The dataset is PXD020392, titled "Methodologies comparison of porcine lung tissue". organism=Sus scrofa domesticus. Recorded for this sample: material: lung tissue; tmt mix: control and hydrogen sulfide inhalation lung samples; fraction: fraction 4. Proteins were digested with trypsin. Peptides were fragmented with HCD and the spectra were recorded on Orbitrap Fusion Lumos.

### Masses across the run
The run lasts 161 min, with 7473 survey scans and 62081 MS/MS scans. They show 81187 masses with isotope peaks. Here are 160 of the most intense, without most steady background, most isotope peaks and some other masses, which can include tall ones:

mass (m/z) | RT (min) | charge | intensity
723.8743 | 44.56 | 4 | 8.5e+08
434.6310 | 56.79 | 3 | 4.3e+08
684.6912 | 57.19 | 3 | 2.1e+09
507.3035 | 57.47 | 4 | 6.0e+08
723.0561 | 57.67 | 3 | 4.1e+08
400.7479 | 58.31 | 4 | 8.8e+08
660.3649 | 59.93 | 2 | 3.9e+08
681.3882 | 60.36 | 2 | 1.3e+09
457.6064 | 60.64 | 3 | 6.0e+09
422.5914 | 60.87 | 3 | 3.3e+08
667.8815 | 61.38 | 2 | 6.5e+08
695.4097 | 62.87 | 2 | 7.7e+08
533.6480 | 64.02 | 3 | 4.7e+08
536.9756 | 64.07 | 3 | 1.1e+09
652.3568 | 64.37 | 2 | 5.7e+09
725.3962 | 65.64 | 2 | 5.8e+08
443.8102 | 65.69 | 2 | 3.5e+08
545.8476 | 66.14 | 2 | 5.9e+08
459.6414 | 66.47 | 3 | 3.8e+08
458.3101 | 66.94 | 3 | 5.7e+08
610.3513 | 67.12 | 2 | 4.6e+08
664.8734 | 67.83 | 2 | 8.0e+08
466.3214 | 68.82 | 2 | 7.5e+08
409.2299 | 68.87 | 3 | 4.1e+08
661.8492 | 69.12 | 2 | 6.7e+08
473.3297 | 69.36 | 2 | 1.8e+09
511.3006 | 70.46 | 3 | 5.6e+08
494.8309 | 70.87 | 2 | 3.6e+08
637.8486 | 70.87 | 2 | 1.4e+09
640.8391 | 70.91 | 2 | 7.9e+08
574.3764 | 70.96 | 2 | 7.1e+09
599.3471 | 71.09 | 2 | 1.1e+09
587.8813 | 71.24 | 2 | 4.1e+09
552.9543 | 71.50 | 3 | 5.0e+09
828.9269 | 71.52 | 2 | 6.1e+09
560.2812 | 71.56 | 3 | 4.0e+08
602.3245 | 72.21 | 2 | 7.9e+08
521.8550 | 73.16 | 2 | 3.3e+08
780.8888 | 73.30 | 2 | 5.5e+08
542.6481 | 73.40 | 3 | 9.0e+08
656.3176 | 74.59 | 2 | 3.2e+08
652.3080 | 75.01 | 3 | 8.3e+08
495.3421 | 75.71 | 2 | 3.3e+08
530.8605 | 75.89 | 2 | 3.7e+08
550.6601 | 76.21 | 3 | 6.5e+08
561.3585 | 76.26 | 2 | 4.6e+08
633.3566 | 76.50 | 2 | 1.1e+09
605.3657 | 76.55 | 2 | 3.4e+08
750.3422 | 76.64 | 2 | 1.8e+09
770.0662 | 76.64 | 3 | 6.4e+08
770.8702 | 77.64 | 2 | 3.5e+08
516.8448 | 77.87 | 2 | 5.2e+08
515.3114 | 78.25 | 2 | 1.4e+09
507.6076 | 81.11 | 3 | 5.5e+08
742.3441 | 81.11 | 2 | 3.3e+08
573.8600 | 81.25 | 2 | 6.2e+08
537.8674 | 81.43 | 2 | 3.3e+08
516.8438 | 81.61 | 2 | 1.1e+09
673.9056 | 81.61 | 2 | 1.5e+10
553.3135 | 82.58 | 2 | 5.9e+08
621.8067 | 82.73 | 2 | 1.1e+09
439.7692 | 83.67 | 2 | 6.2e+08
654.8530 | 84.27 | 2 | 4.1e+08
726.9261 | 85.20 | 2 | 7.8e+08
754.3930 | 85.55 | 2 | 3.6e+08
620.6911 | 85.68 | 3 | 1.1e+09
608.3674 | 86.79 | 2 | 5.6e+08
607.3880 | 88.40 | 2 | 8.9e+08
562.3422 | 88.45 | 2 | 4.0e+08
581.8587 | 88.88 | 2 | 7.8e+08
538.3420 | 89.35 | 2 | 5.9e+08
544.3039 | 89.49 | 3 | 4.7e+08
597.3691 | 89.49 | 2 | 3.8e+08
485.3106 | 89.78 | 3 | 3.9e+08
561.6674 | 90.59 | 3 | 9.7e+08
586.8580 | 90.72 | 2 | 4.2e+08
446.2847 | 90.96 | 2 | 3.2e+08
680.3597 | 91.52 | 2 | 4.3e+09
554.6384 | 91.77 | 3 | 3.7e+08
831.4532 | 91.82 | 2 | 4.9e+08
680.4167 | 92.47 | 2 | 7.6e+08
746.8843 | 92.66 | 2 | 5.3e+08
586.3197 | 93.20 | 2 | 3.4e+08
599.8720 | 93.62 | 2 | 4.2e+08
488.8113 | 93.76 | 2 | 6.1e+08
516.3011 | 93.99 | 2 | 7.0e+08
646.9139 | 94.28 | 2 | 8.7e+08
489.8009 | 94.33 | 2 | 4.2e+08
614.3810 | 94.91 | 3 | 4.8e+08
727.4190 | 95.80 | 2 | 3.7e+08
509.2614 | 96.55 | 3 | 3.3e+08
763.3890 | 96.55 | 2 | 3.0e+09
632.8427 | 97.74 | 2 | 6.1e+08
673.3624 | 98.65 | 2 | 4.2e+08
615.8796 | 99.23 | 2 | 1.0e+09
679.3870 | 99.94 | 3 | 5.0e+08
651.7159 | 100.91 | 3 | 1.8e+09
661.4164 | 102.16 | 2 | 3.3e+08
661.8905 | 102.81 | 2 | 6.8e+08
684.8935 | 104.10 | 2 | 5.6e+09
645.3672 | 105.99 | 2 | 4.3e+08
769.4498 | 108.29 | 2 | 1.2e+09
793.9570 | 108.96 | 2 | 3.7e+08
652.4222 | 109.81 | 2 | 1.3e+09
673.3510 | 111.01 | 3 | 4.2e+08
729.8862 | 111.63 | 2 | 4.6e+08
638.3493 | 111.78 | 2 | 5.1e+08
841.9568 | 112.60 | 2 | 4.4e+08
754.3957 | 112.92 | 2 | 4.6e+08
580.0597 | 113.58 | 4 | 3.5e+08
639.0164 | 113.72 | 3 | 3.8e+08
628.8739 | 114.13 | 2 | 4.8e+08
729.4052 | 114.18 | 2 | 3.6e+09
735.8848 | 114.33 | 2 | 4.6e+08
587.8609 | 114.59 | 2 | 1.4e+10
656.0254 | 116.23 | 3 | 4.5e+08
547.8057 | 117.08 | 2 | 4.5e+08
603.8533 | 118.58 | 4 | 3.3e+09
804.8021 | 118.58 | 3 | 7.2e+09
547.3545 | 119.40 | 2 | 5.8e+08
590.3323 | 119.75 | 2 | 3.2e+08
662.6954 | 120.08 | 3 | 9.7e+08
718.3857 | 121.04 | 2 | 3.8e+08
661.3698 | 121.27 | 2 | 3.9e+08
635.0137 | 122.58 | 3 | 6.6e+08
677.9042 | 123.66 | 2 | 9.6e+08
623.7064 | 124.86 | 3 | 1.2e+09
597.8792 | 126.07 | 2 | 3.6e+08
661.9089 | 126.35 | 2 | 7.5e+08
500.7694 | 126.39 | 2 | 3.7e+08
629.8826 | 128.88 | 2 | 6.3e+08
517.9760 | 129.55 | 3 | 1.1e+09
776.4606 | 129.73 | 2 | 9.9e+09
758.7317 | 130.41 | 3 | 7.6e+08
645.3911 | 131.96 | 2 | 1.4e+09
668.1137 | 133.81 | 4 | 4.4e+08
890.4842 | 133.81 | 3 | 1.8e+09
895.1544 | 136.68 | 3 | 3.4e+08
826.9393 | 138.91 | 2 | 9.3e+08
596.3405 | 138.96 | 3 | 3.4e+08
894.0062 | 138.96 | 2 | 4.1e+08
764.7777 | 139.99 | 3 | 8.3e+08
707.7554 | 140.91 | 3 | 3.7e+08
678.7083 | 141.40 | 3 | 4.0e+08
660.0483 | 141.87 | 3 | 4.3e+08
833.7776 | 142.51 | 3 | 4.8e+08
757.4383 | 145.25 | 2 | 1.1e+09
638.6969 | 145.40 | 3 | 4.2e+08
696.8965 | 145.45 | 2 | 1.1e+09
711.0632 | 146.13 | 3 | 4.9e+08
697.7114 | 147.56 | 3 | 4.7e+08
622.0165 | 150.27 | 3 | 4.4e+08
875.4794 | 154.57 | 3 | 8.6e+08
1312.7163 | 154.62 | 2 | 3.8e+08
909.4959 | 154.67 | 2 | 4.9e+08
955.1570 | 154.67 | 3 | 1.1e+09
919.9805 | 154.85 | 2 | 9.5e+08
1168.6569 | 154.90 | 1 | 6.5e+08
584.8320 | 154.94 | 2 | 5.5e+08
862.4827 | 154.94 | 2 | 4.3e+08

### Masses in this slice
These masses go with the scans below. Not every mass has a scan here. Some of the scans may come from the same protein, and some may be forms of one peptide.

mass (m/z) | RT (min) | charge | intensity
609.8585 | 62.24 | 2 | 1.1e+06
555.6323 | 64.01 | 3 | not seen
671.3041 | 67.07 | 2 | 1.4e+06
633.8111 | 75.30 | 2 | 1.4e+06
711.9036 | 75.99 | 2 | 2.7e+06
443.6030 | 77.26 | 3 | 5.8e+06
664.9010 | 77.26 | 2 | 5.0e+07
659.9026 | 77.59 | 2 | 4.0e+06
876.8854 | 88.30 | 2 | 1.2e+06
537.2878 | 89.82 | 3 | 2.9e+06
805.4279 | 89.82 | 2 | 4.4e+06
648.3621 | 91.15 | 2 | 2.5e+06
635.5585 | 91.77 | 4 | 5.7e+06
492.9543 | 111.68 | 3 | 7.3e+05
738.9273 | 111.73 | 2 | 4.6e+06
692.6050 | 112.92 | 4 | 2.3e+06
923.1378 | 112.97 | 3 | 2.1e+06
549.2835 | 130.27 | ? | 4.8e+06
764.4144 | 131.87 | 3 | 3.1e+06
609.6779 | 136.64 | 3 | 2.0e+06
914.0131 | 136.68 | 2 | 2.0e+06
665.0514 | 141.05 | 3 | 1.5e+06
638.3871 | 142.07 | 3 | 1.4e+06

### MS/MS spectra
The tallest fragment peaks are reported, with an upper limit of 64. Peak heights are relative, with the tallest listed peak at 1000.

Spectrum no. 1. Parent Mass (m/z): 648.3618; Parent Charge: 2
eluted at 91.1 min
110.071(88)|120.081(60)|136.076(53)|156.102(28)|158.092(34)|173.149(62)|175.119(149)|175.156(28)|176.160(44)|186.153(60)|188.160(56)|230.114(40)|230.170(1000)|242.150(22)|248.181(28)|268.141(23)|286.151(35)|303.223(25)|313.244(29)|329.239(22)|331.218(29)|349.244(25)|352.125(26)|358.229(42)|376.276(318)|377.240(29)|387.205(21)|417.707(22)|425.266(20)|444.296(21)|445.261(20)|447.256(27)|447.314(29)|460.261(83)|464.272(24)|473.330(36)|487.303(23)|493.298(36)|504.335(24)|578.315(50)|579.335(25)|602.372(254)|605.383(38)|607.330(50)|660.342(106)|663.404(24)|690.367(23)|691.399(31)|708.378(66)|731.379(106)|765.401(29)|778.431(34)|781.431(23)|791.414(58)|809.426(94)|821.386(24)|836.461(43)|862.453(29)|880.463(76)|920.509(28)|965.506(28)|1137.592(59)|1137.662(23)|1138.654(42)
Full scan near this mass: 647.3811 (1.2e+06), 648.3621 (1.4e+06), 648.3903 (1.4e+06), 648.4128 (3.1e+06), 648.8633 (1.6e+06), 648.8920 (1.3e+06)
Best candidate: [+229.1629]-TEFTTALQR, 99%
Identified fragments:
175.119 y(1)
487.303 y(4)
836.461 y(7)
965.506 y(8)
331.218 b(1)
460.261 b(2)
607.330 b(3)
708.378 b(4)
809.426 b(5)
880.463 b(6)
158.092 y(1)-NH3
286.151 y(2)-NH3
690.367 b(4)-H2O
791.414 b(5)-H2O
862.453 b(6)-H2O
303.223 a(1)
579.335 a(3)
781.431 a(5)
120.081 Imm-F
230.170 intact tag
Further peaks fit a co-eluting peptide: [+229.1629]-FSNISAAK[+229.1629], charge 2, m/z 648.39; its peaks: y(1) 376.276, y(2) 447.314, b(2) 464.272, b(3) 578.315, y(4) 605.383, b(4) 691.399, b(5) 778.431, b(7) 920.509

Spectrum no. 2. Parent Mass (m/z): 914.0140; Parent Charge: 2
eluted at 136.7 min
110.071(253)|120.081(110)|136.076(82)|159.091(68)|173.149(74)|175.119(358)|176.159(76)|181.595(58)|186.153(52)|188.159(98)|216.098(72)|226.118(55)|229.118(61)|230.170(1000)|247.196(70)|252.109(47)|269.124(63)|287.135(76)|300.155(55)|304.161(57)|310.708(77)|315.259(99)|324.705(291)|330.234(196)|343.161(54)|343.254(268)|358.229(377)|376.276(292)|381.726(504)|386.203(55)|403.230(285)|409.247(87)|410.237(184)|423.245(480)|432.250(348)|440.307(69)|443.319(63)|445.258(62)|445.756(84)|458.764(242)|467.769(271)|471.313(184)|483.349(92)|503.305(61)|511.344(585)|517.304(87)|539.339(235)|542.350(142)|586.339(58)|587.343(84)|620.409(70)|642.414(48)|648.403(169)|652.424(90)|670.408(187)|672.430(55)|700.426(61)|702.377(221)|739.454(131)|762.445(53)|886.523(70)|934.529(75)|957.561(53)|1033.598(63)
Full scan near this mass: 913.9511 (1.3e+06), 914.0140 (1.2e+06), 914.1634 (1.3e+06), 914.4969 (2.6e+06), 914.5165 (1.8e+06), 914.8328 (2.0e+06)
Best candidate: [+229.1629]-QLAQLGGLDAIDVER, 99%
Identified fragments:
175.119 y(1)
304.161 y(2)
403.230 y(3)
702.377 y(6)
358.229 b(1)
471.313 b(2)
542.350 b(3)
670.408 b(4)
287.135 y(2)-NH3
386.203 y(3)-NH3
330.234 a(1)
443.319 a(2)
642.414 a(4)
300.155 internal LDA
343.161 internal GGLD
230.170 intact tag
Further peaks fit a co-eluting peptide: [+229.1629]-LPAHNTAVVSSNTDFAFSLYK[+229.1629], charge 3, m/z 914.16; its peaks: y(1) 376.276, b(2) 440.307, b(3) 511.344, y(2) 539.339, b(4) 648.403, y(3) 652.424, y(4) 739.454, b(5) 762.445, y(5) 886.523, b(7) 934.529, y(6) 957.561, b(8) 1033.598

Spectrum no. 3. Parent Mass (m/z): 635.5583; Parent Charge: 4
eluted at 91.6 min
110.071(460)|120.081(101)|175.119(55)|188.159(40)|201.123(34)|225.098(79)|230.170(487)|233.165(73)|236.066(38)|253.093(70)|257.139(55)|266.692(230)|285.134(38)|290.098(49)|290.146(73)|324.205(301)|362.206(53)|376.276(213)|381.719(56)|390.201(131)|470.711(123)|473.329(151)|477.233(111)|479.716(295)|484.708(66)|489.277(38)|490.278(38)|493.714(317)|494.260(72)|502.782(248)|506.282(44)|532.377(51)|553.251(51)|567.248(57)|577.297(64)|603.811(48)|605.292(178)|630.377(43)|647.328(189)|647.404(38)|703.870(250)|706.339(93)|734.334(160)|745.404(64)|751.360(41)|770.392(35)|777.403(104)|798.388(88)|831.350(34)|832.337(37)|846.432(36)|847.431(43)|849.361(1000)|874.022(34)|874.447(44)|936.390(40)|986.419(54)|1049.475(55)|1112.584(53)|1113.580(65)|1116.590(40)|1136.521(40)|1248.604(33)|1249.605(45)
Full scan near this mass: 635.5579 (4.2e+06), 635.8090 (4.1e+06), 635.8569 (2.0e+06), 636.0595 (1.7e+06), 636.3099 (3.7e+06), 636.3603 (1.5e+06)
Best candidate: [+229.1629]-C[+57.0215]SQEDHFLSSDLEDDRK[+229.1629], 99%
Identified fragments:
376.276 y(1)
532.377 y(2)
266.692 y(2)++
647.404 y(3)
324.205 y(3)++
381.719 y(4)++
502.782 y(6)++
603.811 y(8)++
647.328 y(9)++
703.870 y(10)++
777.403 y(11)++
390.201 b(1)
477.233 b(2)
605.292 b(3)
734.334 b(4)
849.361 b(5)
986.419 b(6)
493.714 b(6)++
567.248 b(7)++
630.377 y(3)-NH3
745.404 y(4)-NH3
874.447 y(5)-NH3
831.350 b(5)-H2O
832.337 b(5)-NH3
484.708 b(6)-H2O++
362.206 a(1)
577.297 a(3)
706.339 a(4)
201.123 internal LS
225.098 internal DH-CO
253.093 internal DH
257.139 internal HF-CO
285.134 internal HF
290.098 internal SSD
110.071 Imm-H
120.081 Imm-F
230.170 intact tag

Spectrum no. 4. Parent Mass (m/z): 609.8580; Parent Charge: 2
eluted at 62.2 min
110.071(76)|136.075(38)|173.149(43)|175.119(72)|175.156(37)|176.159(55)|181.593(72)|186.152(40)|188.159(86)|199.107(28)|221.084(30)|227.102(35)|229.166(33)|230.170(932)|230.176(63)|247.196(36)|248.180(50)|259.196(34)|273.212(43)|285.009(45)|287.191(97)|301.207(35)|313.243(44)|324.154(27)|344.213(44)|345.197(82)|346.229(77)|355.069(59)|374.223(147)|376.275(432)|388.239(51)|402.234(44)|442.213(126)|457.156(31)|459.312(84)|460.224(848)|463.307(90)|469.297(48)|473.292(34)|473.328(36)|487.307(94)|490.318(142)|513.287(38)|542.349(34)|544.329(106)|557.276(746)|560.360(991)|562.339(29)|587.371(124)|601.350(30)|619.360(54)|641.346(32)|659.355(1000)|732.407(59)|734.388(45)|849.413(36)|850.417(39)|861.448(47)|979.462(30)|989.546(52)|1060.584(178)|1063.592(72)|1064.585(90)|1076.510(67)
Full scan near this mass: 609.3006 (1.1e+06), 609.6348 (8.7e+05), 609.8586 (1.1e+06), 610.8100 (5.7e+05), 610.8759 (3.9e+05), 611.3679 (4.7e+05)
Best candidate: [+229.1629]-GSLGDPSK[+229.1629], 99%
Identified fragments:
376.275 y(1)
463.307 y(2)
560.360 y(3)
732.407 y(5)
287.191 b(1)
374.223 b(2)
487.307 b(3)
544.329 b(4)
659.355 b(5)
542.349 y(3)-H2O
469.297 b(3)-H2O
641.346 b(5)-H2O
259.196 a(1)
346.229 a(2)
459.312 a(3)
601.350 prec-NH3++
230.170 intact tag

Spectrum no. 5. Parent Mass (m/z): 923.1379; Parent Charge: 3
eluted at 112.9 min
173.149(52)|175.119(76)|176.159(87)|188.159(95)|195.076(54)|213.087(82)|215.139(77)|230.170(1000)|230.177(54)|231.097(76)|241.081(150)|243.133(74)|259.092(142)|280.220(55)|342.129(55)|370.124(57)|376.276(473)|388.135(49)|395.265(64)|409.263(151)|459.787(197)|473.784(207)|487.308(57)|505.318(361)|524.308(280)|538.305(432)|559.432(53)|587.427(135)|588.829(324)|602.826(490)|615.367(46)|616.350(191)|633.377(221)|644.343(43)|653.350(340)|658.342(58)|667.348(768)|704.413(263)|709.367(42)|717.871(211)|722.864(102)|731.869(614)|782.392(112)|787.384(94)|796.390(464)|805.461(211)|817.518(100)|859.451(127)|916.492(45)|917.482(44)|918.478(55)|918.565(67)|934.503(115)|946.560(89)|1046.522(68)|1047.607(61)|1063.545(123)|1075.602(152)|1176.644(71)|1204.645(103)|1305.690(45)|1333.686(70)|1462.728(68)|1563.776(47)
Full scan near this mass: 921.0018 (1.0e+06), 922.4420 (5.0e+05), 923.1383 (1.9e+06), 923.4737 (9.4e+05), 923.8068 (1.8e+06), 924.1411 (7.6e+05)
Best candidate: [+229.1629]-K[+229.1629]TEEEEEEELEETAQEK[+229.1629], 99%
Identified fragments:
376.276 y(1)
505.318 y(2)
633.377 y(3)
704.413 y(4)
805.461 y(5)
934.503 y(6)
1063.545 y(7)
587.427 b(1)
817.518 b(3)
409.263 b(3)++
946.560 b(4)
473.784 b(4)++
1075.602 b(5)
538.305 b(5)++
1204.645 b(6)
602.826 b(6)++
1333.686 b(7)
667.348 b(7)++
1462.728 b(8)
731.869 b(8)++
796.390 b(9)++
487.308 y(2)-H2O
615.367 y(3)-H2O
616.350 y(3)-NH3
916.492 y(6)-H2O
917.482 y(6)-NH3
1046.522 y(7)-NH3
658.342 b(7)-H2O++
722.864 b(8)-H2O++
787.384 b(9)-H2O++
559.432 a(1)
918.565 a(4)
1047.607 a(5)
1176.644 a(6)
1305.690 a(7)
213.087 internal TE-H2O
215.139 internal EL-CO
231.097 internal TE
241.081 internal EE-H2O
243.133 internal EL
259.092 internal EE
370.124 internal EEE-H2O
388.135 internal EEE
230.170 intact tag

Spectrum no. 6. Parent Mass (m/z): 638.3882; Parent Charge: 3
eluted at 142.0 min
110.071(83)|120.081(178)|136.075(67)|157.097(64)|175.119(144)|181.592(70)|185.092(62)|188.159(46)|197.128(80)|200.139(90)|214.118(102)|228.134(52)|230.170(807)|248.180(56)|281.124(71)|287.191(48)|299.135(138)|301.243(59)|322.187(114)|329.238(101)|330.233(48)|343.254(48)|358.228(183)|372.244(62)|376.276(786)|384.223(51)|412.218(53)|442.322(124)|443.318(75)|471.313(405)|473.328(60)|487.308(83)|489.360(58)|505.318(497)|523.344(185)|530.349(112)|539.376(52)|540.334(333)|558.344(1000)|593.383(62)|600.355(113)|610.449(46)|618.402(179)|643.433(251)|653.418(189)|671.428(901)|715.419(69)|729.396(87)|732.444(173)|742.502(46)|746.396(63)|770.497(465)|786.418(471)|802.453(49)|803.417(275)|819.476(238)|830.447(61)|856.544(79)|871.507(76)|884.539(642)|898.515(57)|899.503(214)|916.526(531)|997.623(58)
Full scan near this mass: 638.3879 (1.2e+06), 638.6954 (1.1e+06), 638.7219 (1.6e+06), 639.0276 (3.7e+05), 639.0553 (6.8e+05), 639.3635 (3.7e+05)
Best candidate: [+229.1629]-GALSIVNLPSNLEK[+229.1629], 99%
Identified fragments:
376.276 y(1)
505.318 y(2)
618.402 y(3)
732.444 y(4)
819.476 y(5)
916.526 y(6)
287.191 b(1)
358.228 b(2)
471.313 b(3)
558.344 b(4)
671.428 b(5)
770.497 b(6)
884.539 b(7)
997.623 b(8)
487.308 y(2)-H2O
715.419 y(4)-NH3
802.453 y(5)-NH3
898.515 y(6)-H2O
899.503 y(6)-NH3
540.334 b(4)-H2O
653.418 b(5)-H2O
330.233 a(2)
443.318 a(3)
530.349 a(4)
643.433 a(5)
742.502 a(6)
856.544 a(7)
157.097 internal PS-CO
185.092 internal PS
200.139 internal NL-CO
214.118 internal VN
228.134 internal NL
281.124 internal PSN-H2O
299.135 internal PSN
412.218 internal NLPS
230.170 intact tag

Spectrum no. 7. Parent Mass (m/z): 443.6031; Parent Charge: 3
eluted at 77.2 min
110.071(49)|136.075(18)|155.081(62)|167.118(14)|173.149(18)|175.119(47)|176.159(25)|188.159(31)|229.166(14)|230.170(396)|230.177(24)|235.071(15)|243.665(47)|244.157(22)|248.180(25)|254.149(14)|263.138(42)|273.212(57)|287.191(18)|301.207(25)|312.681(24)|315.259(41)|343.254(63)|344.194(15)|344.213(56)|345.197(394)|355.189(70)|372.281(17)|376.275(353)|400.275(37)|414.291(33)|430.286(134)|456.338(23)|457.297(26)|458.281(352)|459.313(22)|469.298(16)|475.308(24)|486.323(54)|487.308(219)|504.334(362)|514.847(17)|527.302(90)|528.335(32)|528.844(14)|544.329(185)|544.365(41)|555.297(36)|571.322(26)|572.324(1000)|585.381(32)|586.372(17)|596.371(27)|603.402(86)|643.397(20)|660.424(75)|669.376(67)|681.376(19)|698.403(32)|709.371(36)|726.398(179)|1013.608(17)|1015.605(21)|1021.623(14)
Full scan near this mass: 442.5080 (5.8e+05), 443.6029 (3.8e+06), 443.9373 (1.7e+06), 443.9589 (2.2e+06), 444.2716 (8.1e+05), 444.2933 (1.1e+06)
Best candidate: [+229.1629]-DLNPGVQK[+229.1629], 99%
Identified fragments:
376.275 y(1)
504.334 y(2)
603.402 y(3)
660.424 y(4)
345.197 b(1)
458.281 b(2)
572.324 b(3)
669.376 b(4)
726.398 b(5)
486.323 y(2)-H2O
487.308 y(2)-NH3
244.157 y(2)-NH3++
586.372 y(3)-NH3
643.397 y(4)-NH3
555.297 b(3)-NH3
709.371 b(5)-NH3
430.286 a(2)
544.329 a(3)
698.403 a(5)
155.081 internal PG
254.149 internal PGV
230.170 intact tag

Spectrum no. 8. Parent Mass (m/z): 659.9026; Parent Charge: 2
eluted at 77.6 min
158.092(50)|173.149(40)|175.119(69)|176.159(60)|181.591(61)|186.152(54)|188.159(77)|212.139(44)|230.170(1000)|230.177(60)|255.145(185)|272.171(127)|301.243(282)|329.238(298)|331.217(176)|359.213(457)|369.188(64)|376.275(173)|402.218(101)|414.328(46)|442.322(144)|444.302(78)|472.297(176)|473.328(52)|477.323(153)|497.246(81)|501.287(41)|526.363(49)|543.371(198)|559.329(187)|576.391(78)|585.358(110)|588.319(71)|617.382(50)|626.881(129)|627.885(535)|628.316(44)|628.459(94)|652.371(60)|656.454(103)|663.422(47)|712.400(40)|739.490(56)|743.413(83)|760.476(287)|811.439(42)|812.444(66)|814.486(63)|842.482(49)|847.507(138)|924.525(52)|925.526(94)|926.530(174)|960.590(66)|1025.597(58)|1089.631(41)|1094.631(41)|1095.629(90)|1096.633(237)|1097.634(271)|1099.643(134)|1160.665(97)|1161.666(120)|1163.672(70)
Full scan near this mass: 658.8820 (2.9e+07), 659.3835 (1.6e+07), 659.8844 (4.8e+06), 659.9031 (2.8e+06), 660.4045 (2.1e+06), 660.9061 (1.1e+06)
Best candidate: [+229.1629]-EISPSVTK[+229.1629], 99%
Identified fragments:
376.275 y(1)
477.323 y(2)
576.391 y(3)
663.422 y(4)
760.476 y(5)
847.507 y(6)
960.590 y(7)
359.213 b(1)
472.297 b(2)
559.329 b(3)
743.413 b(5)
842.482 b(6)
925.526 b(7)-H2O
331.217 a(1)
444.302 a(2)
814.486 a(6)
230.170 intact tag

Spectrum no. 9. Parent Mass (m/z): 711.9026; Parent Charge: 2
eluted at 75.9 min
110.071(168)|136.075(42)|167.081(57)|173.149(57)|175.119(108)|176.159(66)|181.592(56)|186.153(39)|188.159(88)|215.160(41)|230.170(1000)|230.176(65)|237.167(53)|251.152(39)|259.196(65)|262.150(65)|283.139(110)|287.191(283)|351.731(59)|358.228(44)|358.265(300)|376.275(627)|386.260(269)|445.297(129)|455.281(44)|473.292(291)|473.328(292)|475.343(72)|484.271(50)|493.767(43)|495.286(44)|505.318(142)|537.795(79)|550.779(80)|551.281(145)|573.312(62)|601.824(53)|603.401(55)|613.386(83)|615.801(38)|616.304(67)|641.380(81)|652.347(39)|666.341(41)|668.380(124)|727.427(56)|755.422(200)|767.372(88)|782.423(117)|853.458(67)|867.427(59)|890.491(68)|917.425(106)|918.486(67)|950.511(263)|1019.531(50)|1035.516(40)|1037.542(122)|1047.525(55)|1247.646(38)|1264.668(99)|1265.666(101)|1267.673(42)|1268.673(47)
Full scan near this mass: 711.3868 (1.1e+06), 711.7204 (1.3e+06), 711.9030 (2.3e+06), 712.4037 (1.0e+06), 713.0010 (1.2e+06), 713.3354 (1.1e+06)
Best candidate: [+229.1629]-GVSPANYEK[+229.1629], 99%
Identified fragments:
376.275 y(1)
505.318 y(2)
668.380 y(3)
782.423 y(4)
853.458 y(5)
950.511 y(6)
1037.542 y(7)
287.191 b(1)
386.260 b(2)
473.292 b(3)
641.380 b(5)
755.422 b(6)
918.486 b(7)
1047.525 b(8)
1019.531 y(7)-H2O
455.281 b(3)-H2O
259.196 a(1)
358.265 a(2)
445.297 a(3)
613.386 a(5)
727.427 a(6)
890.491 a(7)
283.139 internal PAN
136.075 Imm-Y
230.170 intact tag

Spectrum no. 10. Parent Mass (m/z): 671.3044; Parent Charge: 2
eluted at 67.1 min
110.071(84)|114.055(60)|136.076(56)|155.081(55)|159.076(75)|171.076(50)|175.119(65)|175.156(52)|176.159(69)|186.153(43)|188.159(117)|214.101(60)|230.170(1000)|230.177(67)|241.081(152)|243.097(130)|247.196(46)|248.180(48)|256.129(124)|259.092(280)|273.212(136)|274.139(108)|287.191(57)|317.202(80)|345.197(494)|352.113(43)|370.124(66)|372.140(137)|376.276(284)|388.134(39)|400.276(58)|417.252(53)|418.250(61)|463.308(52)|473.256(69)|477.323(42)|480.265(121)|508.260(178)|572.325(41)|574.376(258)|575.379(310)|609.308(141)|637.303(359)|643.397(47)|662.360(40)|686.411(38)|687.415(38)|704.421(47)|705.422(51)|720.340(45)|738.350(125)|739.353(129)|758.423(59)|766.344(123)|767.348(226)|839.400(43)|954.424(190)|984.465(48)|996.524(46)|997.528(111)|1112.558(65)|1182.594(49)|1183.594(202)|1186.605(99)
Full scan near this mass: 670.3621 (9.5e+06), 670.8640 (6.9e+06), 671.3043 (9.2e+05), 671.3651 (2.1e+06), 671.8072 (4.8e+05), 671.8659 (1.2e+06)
Best candidate: [+229.1629]-DYETTDNPGT, 99%
Identified fragments:
274.139 y(3)
345.197 b(1)
508.260 b(2)
637.303 b(3)
738.350 b(4)
839.400 b(5)
954.424 b(6)
159.076 y(2)-H2O
256.129 y(3)-H2O
720.340 b(4)-H2O
317.202 a(1)
480.265 a(2)
609.308 a(3)
136.076 Imm-Y
230.170 intact tag

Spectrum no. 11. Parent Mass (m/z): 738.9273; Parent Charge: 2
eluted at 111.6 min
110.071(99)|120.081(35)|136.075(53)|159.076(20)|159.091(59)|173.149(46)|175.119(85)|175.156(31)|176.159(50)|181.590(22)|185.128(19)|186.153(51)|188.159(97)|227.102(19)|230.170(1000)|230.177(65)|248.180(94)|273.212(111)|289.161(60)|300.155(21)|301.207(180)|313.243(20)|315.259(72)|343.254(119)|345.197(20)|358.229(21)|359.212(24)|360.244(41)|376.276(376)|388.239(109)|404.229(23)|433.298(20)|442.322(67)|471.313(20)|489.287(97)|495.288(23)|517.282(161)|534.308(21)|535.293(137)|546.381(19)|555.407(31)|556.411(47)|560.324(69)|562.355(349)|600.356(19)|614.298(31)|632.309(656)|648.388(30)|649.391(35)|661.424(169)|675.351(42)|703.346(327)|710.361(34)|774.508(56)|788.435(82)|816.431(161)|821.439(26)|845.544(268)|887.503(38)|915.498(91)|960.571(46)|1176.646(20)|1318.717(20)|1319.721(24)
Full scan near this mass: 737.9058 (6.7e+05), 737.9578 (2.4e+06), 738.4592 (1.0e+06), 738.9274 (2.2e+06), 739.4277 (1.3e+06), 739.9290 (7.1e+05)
Best candidate: [+229.1629]-ASEN[+0.9840]AIVWK[+229.1629], 99%
Identified fragments:
376.276 y(1)
562.355 y(2)
661.424 y(3)
774.508 y(4)
845.544 y(5)
960.571 y(6)
1176.646 y(8)
301.207 b(1)
388.239 b(2)
517.282 b(3)
632.309 b(4)
703.346 b(5)
816.431 b(6)
915.498 b(7)
614.298 b(4)-H2O
273.212 a(1)
360.244 a(2)
489.287 a(3)
675.351 a(5)
788.435 a(6)
887.503 a(7)
185.128 internal AI
300.155 internal N[+0.9840]AI
159.091 Imm-W
230.170 intact tag

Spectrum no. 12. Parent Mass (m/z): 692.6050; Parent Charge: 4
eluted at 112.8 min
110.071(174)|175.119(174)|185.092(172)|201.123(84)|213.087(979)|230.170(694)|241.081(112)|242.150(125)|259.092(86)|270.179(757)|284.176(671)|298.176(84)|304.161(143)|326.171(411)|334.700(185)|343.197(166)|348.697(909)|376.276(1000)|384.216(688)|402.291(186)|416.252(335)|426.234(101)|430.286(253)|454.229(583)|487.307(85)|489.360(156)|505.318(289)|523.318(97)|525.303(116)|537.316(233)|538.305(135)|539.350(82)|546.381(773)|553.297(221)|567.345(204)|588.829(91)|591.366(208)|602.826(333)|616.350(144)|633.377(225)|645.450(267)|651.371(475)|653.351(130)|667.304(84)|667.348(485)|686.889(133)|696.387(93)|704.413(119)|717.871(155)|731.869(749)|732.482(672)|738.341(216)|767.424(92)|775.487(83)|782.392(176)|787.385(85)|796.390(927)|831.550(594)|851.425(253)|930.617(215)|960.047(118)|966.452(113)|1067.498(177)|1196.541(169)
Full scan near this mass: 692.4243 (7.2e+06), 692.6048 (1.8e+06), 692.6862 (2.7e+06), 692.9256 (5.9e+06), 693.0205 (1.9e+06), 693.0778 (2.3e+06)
Same neutral mass as scan 5, at another charge and at about the same time. Shared peaks include that scan's b(6)++, b(7)++, b(8)++, b(9)++, y(1), y(2), y(3) and y(4).
Best candidate: [+229.1629]-K[+229.1629]TEEEEEEELEETAQEK[+229.1629], 99%
Identified fragments:
376.276 y(1)
505.318 y(2)
633.377 y(3)
704.413 y(4)
538.305 b(5)++
602.826 b(6)++
667.348 b(7)++
731.869 b(8)++
796.390 b(9)++
487.307 y(2)-H2O
616.350 y(3)-NH3
787.385 b(9)-H2O++
230.170 intact tag

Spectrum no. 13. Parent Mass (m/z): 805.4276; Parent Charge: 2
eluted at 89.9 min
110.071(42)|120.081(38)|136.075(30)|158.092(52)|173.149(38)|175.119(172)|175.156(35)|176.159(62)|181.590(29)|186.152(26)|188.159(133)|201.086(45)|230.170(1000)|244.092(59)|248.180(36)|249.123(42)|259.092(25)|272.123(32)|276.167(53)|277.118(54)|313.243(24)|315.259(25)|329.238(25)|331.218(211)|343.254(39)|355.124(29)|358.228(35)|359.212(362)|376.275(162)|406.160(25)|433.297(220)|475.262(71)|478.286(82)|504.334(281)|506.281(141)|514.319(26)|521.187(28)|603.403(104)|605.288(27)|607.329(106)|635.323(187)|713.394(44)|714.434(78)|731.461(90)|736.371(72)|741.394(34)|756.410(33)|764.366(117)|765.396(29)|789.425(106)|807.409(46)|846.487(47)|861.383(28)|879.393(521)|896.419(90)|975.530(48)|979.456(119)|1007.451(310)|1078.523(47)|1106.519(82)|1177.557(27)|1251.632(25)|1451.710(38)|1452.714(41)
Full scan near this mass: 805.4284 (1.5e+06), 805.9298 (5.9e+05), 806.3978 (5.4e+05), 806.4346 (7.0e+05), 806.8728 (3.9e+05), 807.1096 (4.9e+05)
Best candidate: [+229.1629]-EFEEDQVAGK[+229.1629], 99%
Identified fragments:
376.275 y(1)
433.297 y(2)
504.334 y(3)
603.403 y(4)
731.461 y(5)
846.487 y(6)
975.530 y(7)
1251.632 y(9)
359.212 b(1)
506.281 b(2)
635.323 b(3)
764.366 b(4)
879.393 b(5)
1007.451 b(6)
1106.519 b(7)
1177.557 b(8)
714.434 y(5)-NH3
861.383 b(5)-H2O
331.218 a(1)
478.286 a(2)
607.329 a(3)
736.371 a(4)
979.456 a(6)
1078.523 a(7)
244.092 internal DQ
249.123 internal FE-CO
259.092 internal EE
277.118 internal FE
406.160 internal FEE
521.187 internal FEED
120.081 Imm-F
230.170 intact tag

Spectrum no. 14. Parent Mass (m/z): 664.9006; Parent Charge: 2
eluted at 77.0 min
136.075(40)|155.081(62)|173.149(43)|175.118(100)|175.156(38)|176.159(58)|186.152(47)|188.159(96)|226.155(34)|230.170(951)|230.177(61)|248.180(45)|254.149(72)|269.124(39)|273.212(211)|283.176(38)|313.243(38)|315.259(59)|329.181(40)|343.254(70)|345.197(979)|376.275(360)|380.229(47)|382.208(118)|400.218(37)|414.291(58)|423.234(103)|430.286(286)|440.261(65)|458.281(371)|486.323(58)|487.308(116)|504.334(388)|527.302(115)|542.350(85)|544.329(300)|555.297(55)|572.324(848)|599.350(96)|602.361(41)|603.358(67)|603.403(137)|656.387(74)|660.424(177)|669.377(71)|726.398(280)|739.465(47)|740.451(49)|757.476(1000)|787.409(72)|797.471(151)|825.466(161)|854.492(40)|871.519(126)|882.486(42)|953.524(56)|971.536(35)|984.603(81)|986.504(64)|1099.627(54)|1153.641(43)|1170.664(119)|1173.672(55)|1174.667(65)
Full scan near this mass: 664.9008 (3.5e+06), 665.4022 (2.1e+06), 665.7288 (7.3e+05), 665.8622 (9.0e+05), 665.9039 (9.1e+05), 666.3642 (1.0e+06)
The same neutral mass as scan 7, in a different charge state and at about the same time. Recurring here: scan 7's b(2), b(3), b(4), b(5), y(1), y(2), y(3) and y(4).
Best candidate: [+229.1629]-DLNPGVQK[+229.1629], 99%
Identified fragments:
376.275 y(1)
504.334 y(2)
603.403 y(3)
660.424 y(4)
757.476 y(5)
871.519 y(6)
984.603 y(7)
345.197 b(1)
458.281 b(2)
572.324 b(3)
669.377 b(4)
726.398 b(5)
825.466 b(6)
953.524 b(7)
486.323 y(2)-H2O
487.308 y(2)-NH3
740.451 y(5)-NH3
854.492 y(6)-NH3
555.297 b(3)-NH3
430.286 a(2)
544.329 a(3)
797.471 a(6)
656.387 prec-NH3++
155.081 internal PG
254.149 internal PGV
269.124 internal NPG
382.208 internal LNPG
230.170 intact tag

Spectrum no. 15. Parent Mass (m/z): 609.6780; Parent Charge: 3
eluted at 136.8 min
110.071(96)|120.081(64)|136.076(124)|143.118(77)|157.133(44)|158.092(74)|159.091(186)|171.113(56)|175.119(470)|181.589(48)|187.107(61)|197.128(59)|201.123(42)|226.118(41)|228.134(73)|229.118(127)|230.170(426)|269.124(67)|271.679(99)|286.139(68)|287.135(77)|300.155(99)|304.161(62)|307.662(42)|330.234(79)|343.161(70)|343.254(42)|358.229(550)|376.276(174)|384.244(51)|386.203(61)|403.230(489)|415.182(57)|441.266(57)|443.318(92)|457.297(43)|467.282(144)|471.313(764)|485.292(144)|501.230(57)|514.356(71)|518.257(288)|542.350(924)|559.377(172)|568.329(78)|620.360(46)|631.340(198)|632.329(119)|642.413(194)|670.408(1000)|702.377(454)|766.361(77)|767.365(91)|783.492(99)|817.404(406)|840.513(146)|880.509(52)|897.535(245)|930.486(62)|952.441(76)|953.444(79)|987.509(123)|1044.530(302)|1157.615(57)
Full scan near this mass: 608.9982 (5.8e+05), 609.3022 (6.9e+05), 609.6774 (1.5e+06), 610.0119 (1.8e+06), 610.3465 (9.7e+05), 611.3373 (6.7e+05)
Same neutral mass as scan 2, in a different charge state and at about the same time. Shared peaks include that scan's b(1), b(2), b(3), b(4), y(1), y(2), y(3) and y(6).
Best candidate: [+229.1629]-QLAQLGGLDAIDVER, 99%
Identified fragments:
175.119 y(1)
304.161 y(2)
403.230 y(3)
518.257 y(4)
631.340 y(5)
702.377 y(6)
817.404 y(7)
930.486 y(8)
987.509 y(9)
1044.530 y(10)
1157.615 y(11)
358.229 b(1)
471.313 b(2)
542.350 b(3)
670.408 b(4)
783.492 b(5)
840.513 b(6)
897.535 b(7)
158.092 y(1)-NH3
287.135 y(2)-NH3
386.203 y(3)-NH3
501.230 y(4)-NH3
307.662 y(5)-NH3++
880.509 b(7)-NH3
330.234 a(1)
443.318 a(2)
514.356 a(3)
642.413 a(4)
143.118 internal LG-CO
171.113 internal LG
201.123 internal LD-CO
228.134 internal LGG
229.118 internal LD
286.139 internal GLD
300.155 internal LDA
343.161 internal GGLD
415.182 internal DAID
230.170 intact tag

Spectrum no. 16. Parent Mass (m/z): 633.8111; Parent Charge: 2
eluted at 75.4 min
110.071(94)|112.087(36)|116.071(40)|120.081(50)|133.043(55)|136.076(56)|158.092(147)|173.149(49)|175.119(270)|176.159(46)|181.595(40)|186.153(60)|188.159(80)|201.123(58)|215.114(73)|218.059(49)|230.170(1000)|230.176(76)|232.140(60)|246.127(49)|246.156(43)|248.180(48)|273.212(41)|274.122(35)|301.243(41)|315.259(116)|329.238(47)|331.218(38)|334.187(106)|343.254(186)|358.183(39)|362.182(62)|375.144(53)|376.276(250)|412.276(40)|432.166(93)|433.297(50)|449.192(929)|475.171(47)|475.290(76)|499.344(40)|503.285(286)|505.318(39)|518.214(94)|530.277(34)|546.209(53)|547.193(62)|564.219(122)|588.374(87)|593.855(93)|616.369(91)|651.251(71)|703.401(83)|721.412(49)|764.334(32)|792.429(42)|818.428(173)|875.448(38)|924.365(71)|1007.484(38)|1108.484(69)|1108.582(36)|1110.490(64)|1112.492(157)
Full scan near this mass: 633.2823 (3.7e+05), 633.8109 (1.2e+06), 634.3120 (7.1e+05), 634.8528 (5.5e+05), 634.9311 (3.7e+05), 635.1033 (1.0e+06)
Best candidate: [+229.1629]-LC[+57.0215]ISN[+0.9840]GC[+57.0215]GR, 99%
Identified fragments:
175.119 y(1)
232.140 y(2)
449.192 y(4)
564.219 y(5)
651.251 y(6)
764.334 y(7)
924.365 y(8)
343.254 b(1)
503.285 b(2)
616.369 b(3)
703.401 b(4)
818.428 b(5)
875.448 b(6)
158.092 y(1)-NH3
215.114 y(2)-NH3
375.144 y(3)-NH3
432.166 y(4)-NH3
547.193 y(5)-NH3
315.259 a(1)
475.290 a(2)
588.374 a(3)
201.123 internal IS
218.059 internal GC[+57.0215]
246.127 internal C[+57.0215]I-CO
274.122 internal C[+57.0215]I
112.087 Imm-R-NH3
133.043 Imm-C(cam)
230.170 intact tag

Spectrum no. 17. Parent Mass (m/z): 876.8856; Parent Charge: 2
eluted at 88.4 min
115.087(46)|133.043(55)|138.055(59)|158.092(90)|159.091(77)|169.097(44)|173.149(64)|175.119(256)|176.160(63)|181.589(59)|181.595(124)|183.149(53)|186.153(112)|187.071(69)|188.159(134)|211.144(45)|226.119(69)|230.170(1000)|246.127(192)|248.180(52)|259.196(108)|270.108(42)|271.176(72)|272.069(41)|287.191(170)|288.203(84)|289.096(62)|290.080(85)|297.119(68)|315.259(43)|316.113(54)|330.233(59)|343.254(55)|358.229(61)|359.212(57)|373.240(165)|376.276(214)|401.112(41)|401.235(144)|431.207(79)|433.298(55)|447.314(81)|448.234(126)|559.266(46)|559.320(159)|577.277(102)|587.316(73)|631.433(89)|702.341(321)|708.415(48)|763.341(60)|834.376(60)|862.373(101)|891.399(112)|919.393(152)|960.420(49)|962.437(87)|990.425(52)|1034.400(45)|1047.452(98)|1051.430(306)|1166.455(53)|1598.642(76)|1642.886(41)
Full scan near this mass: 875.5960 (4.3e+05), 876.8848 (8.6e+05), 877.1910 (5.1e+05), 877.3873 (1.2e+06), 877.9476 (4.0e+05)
Best candidate: [+229.1629]-GNWDC[+57.0215]GAGEEC[+57.0215]IR, 99%
Identified fragments:
175.119 y(1)
288.203 y(2)
448.234 y(3)
577.277 y(4)
763.341 y(6)
834.376 y(7)
891.399 y(8)
1051.430 y(9)
1166.455 y(10)
287.191 b(1)
401.235 b(2)
587.316 b(3)
702.341 b(4)
862.373 b(5)
919.393 b(6)
990.425 b(7)
1047.452 b(8)
158.092 y(1)-NH3
271.176 y(2)-NH3
431.207 y(3)-NH3
559.266 y(4)-H2O
1034.400 y(9)-NH3
259.196 a(1)
373.240 a(2)
559.320 a(3)
962.437 a(7)
187.071 internal GE
272.069 internal EC[+57.0215]-H2O
289.096 internal C[+57.0215]GA
290.080 internal EC[+57.0215]
316.113 internal GEE
133.043 Imm-C(cam)
159.091 Imm-W
230.170 intact tag

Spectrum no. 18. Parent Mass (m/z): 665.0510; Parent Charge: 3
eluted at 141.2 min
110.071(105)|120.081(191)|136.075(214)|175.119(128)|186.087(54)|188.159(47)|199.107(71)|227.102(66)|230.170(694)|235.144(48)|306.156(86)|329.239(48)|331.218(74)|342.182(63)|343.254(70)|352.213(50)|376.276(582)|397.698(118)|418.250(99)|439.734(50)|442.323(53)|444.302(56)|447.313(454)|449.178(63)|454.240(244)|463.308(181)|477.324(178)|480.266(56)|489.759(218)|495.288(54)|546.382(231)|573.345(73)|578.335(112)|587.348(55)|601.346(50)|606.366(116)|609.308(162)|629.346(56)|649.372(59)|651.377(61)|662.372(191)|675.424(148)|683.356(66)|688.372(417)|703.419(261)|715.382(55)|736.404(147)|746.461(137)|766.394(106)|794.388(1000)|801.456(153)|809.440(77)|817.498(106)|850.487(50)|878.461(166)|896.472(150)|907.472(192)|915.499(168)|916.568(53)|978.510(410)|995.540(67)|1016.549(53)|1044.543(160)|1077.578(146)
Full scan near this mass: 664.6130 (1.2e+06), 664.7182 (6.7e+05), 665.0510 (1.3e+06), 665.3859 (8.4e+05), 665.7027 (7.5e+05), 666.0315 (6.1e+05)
Best candidate: [+229.1629]-SYEGQIAVVAAEVAK[+229.1629], 99%
Identified fragments:
376.276 y(1)
447.313 y(2)
546.382 y(3)
675.424 y(4)
746.461 y(5)
817.498 y(6)
916.568 y(7)
480.266 b(2)
609.308 b(3)
794.388 b(5)
907.472 b(6)
978.510 b(7)
1077.578 b(8)
766.394 a(5)
136.075 Imm-Y
230.170 intact tag
Further peaks fit a co-eluting peptide: [+229.1629]-TSPFFSVYVSADSK[+229.1629], charge 3, m/z 665.03; its peaks: b(2) 418.250, y(2) 463.308, y(3) 578.335, y(4) 649.372, b(4) 662.372, y(5) 736.404, b(5) 809.440, b(6) 896.472, b(7) 995.540

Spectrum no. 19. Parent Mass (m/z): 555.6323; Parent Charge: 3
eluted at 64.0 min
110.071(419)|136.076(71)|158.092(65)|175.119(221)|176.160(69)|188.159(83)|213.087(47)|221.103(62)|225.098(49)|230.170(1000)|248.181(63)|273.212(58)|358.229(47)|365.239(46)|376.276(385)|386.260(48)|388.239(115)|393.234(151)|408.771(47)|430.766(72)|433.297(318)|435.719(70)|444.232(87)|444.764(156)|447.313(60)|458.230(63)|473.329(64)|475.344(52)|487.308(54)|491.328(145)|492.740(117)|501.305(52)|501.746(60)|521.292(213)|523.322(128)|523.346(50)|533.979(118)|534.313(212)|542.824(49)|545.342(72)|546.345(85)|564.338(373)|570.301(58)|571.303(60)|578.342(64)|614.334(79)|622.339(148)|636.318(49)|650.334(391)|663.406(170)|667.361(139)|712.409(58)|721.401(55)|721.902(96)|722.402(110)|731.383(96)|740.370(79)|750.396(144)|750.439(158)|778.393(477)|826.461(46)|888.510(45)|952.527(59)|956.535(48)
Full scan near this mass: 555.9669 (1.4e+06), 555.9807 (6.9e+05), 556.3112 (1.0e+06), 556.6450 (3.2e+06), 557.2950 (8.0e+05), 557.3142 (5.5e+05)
Best candidate: [+229.1629]-YQEQHSVMGK[+229.1629], 99%
Identified fragments:
376.276 y(1)
433.297 y(2)
564.338 y(3)
663.406 y(4)
750.439 y(5)
393.234 b(1)
521.292 b(2)
650.334 b(3)
778.393 b(4)
458.230 b(5)++
501.746 b(6)++
492.740 b(6)-H2O++
365.239 a(1)
622.339 a(3)
750.396 a(4)
225.098 internal HS
110.071 Imm-H
136.076 Imm-Y
230.170 intact tag

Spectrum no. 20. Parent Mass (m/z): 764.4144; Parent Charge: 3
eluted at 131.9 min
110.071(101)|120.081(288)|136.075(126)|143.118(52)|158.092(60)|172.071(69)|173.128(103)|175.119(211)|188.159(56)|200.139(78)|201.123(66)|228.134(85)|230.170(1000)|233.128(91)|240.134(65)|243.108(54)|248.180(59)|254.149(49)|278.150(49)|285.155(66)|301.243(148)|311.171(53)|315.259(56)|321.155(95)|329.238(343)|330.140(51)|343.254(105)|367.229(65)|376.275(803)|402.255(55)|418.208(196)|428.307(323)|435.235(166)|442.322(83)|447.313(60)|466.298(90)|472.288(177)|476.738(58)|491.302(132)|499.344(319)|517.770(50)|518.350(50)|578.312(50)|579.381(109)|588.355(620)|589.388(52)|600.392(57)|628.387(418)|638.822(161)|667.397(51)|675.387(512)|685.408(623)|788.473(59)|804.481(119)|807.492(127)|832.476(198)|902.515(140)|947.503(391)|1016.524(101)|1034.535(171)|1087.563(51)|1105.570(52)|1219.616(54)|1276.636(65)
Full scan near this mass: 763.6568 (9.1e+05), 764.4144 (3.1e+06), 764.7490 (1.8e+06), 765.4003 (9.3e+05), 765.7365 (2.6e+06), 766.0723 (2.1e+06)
Best candidate: [+229.1629]-VVAEGFDSANGINISPDK[+229.1629], 99%
Identified fragments:
376.275 y(1)
491.302 y(2)
588.355 y(3)
675.387 y(4)
788.473 y(5)
902.515 y(6)
329.238 b(1)
428.307 b(2)
499.344 b(3)
628.387 b(4)
685.408 b(5)
832.476 b(6)
947.503 b(7)
1034.535 b(8)
1105.570 b(9)
1219.616 b(10)
1276.636 b(11)
667.397 b(5)-H2O
1016.524 b(8)-H2O
1087.563 b(9)-H2O
301.243 a(1)
600.392 a(4)
804.481 a(6)
172.071 internal NG
173.128 internal IS-CO
200.139 internal IN-CO
201.123 internal IS
228.134 internal IN
243.108 internal ANG
285.155 internal NGI
330.140 internal SANG
120.081 Imm-F
230.170 intact tag

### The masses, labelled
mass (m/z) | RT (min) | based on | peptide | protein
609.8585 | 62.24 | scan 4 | [+229.1629]-GSLGDPSK[+229.1629] | LMCD1
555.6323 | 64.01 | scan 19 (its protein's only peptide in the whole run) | [+229.1629]-YQEQHSVMGK[+229.1629] | Peroxisomal biogenesis factor 19 (A0A8D0LHG3) (rests on one peptide)
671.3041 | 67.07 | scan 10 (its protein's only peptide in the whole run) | [+229.1629]-DYETTDNPGT | NHS like 2 (A0A4X1W2K9) (rests on one peptide)
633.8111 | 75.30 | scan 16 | [+229.1629]-LC[+57.0215]ISN[+0.9840]GC[+57.0215]GR | Keratin-associated protein 10-4-like isoform X6 (A0A480VNW9) (or a close relative)
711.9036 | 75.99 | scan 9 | [+229.1629]-GVSPANYEK[+229.1629] | ADPRH
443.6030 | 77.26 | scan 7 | [+229.1629]-DLNPGVQK[+229.1629] | LMCD1
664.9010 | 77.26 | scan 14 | [+229.1629]-DLNPGVQK[+229.1629] | LMCD1
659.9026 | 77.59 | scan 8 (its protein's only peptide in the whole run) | [+229.1629]-EISPSVTK[+229.1629] | RYBP (rests on one peptide)
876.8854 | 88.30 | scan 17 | [+229.1629]-GNWDC[+57.0215]GAGEEC[+57.0215]IR | Keratin-associated protein 10-4-like isoform X6 (A0A480VNW9) (or a close relative)
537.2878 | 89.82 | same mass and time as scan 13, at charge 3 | [+229.1629]-EFEEDQVAGK[+229.1629] | RRP9
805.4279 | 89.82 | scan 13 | [+229.1629]-EFEEDQVAGK[+229.1629] | RRP9
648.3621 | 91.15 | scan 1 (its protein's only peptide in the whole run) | [+229.1629]-TEFTTALQR | MET (rests on one peptide)
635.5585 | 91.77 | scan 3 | [+229.1629]-C[+57.0215]SQEDHFLSSDLEDDRK[+229.1629] | LMCD1
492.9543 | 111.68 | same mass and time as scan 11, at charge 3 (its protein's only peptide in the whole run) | [+229.1629]-ASEN[+0.9840]AIVWK[+229.1629] | AP2M1 (rests on one peptide)
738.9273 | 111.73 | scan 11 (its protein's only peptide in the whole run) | [+229.1629]-ASEN[+0.9840]AIVWK[+229.1629] | AP2M1 (rests on one peptide)
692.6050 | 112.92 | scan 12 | [+229.1629]-K[+229.1629]TEEEEEEELEETAQEK[+229.1629] | RRP9
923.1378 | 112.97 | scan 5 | [+229.1629]-K[+229.1629]TEEEEEEELEETAQEK[+229.1629] | RRP9
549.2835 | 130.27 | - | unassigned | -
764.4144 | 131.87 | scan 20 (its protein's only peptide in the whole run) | [+229.1629]-VVAEGFDSANGINISPDK[+229.1629] | Paraoxonase (A0A4X1TV91) (rests on one peptide)
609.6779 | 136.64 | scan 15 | [+229.1629]-QLAQLGGLDAIDVER | ADPRH
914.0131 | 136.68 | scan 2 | [+229.1629]-QLAQLGGLDAIDVER | ADPRH
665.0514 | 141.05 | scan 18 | [+229.1629]-SYEGQIAVVAAEVAK[+229.1629] | SMC2
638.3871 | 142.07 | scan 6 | [+229.1629]-GALSIVNLPSNLEK[+229.1629] | ABCE1

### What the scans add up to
- Scans 2, 9 and 15: 2 peptides of ADP-ribosylhydrolase ARH1 (ADPRH, A0A8D0TF47). These scans cover residues 41-55 and 327-335 of its 361 residues.
- Scans 3, 4, 7 and 14: 3 peptides of LIM and cysteine-rich domains protein 1 (LMCD1, Q5PXT2). These scans cover residues 7-14, 52-68 and 230-237 of its 363 residues.
- Scans 5, 12 and 13: 2 peptides of U3 small nucleolar RNA-interacting protein 2 (RRP9, I3LQS7). These scans cover residues 62-78 and 102-111 of its 475 residues.
- Scans 16 and 17: 2 peptides of Keratin-associated protein 10-4-like isoform X6 (A0A480VNW9). These scans cover residues 115-123 and 381-393 of its 482 residues.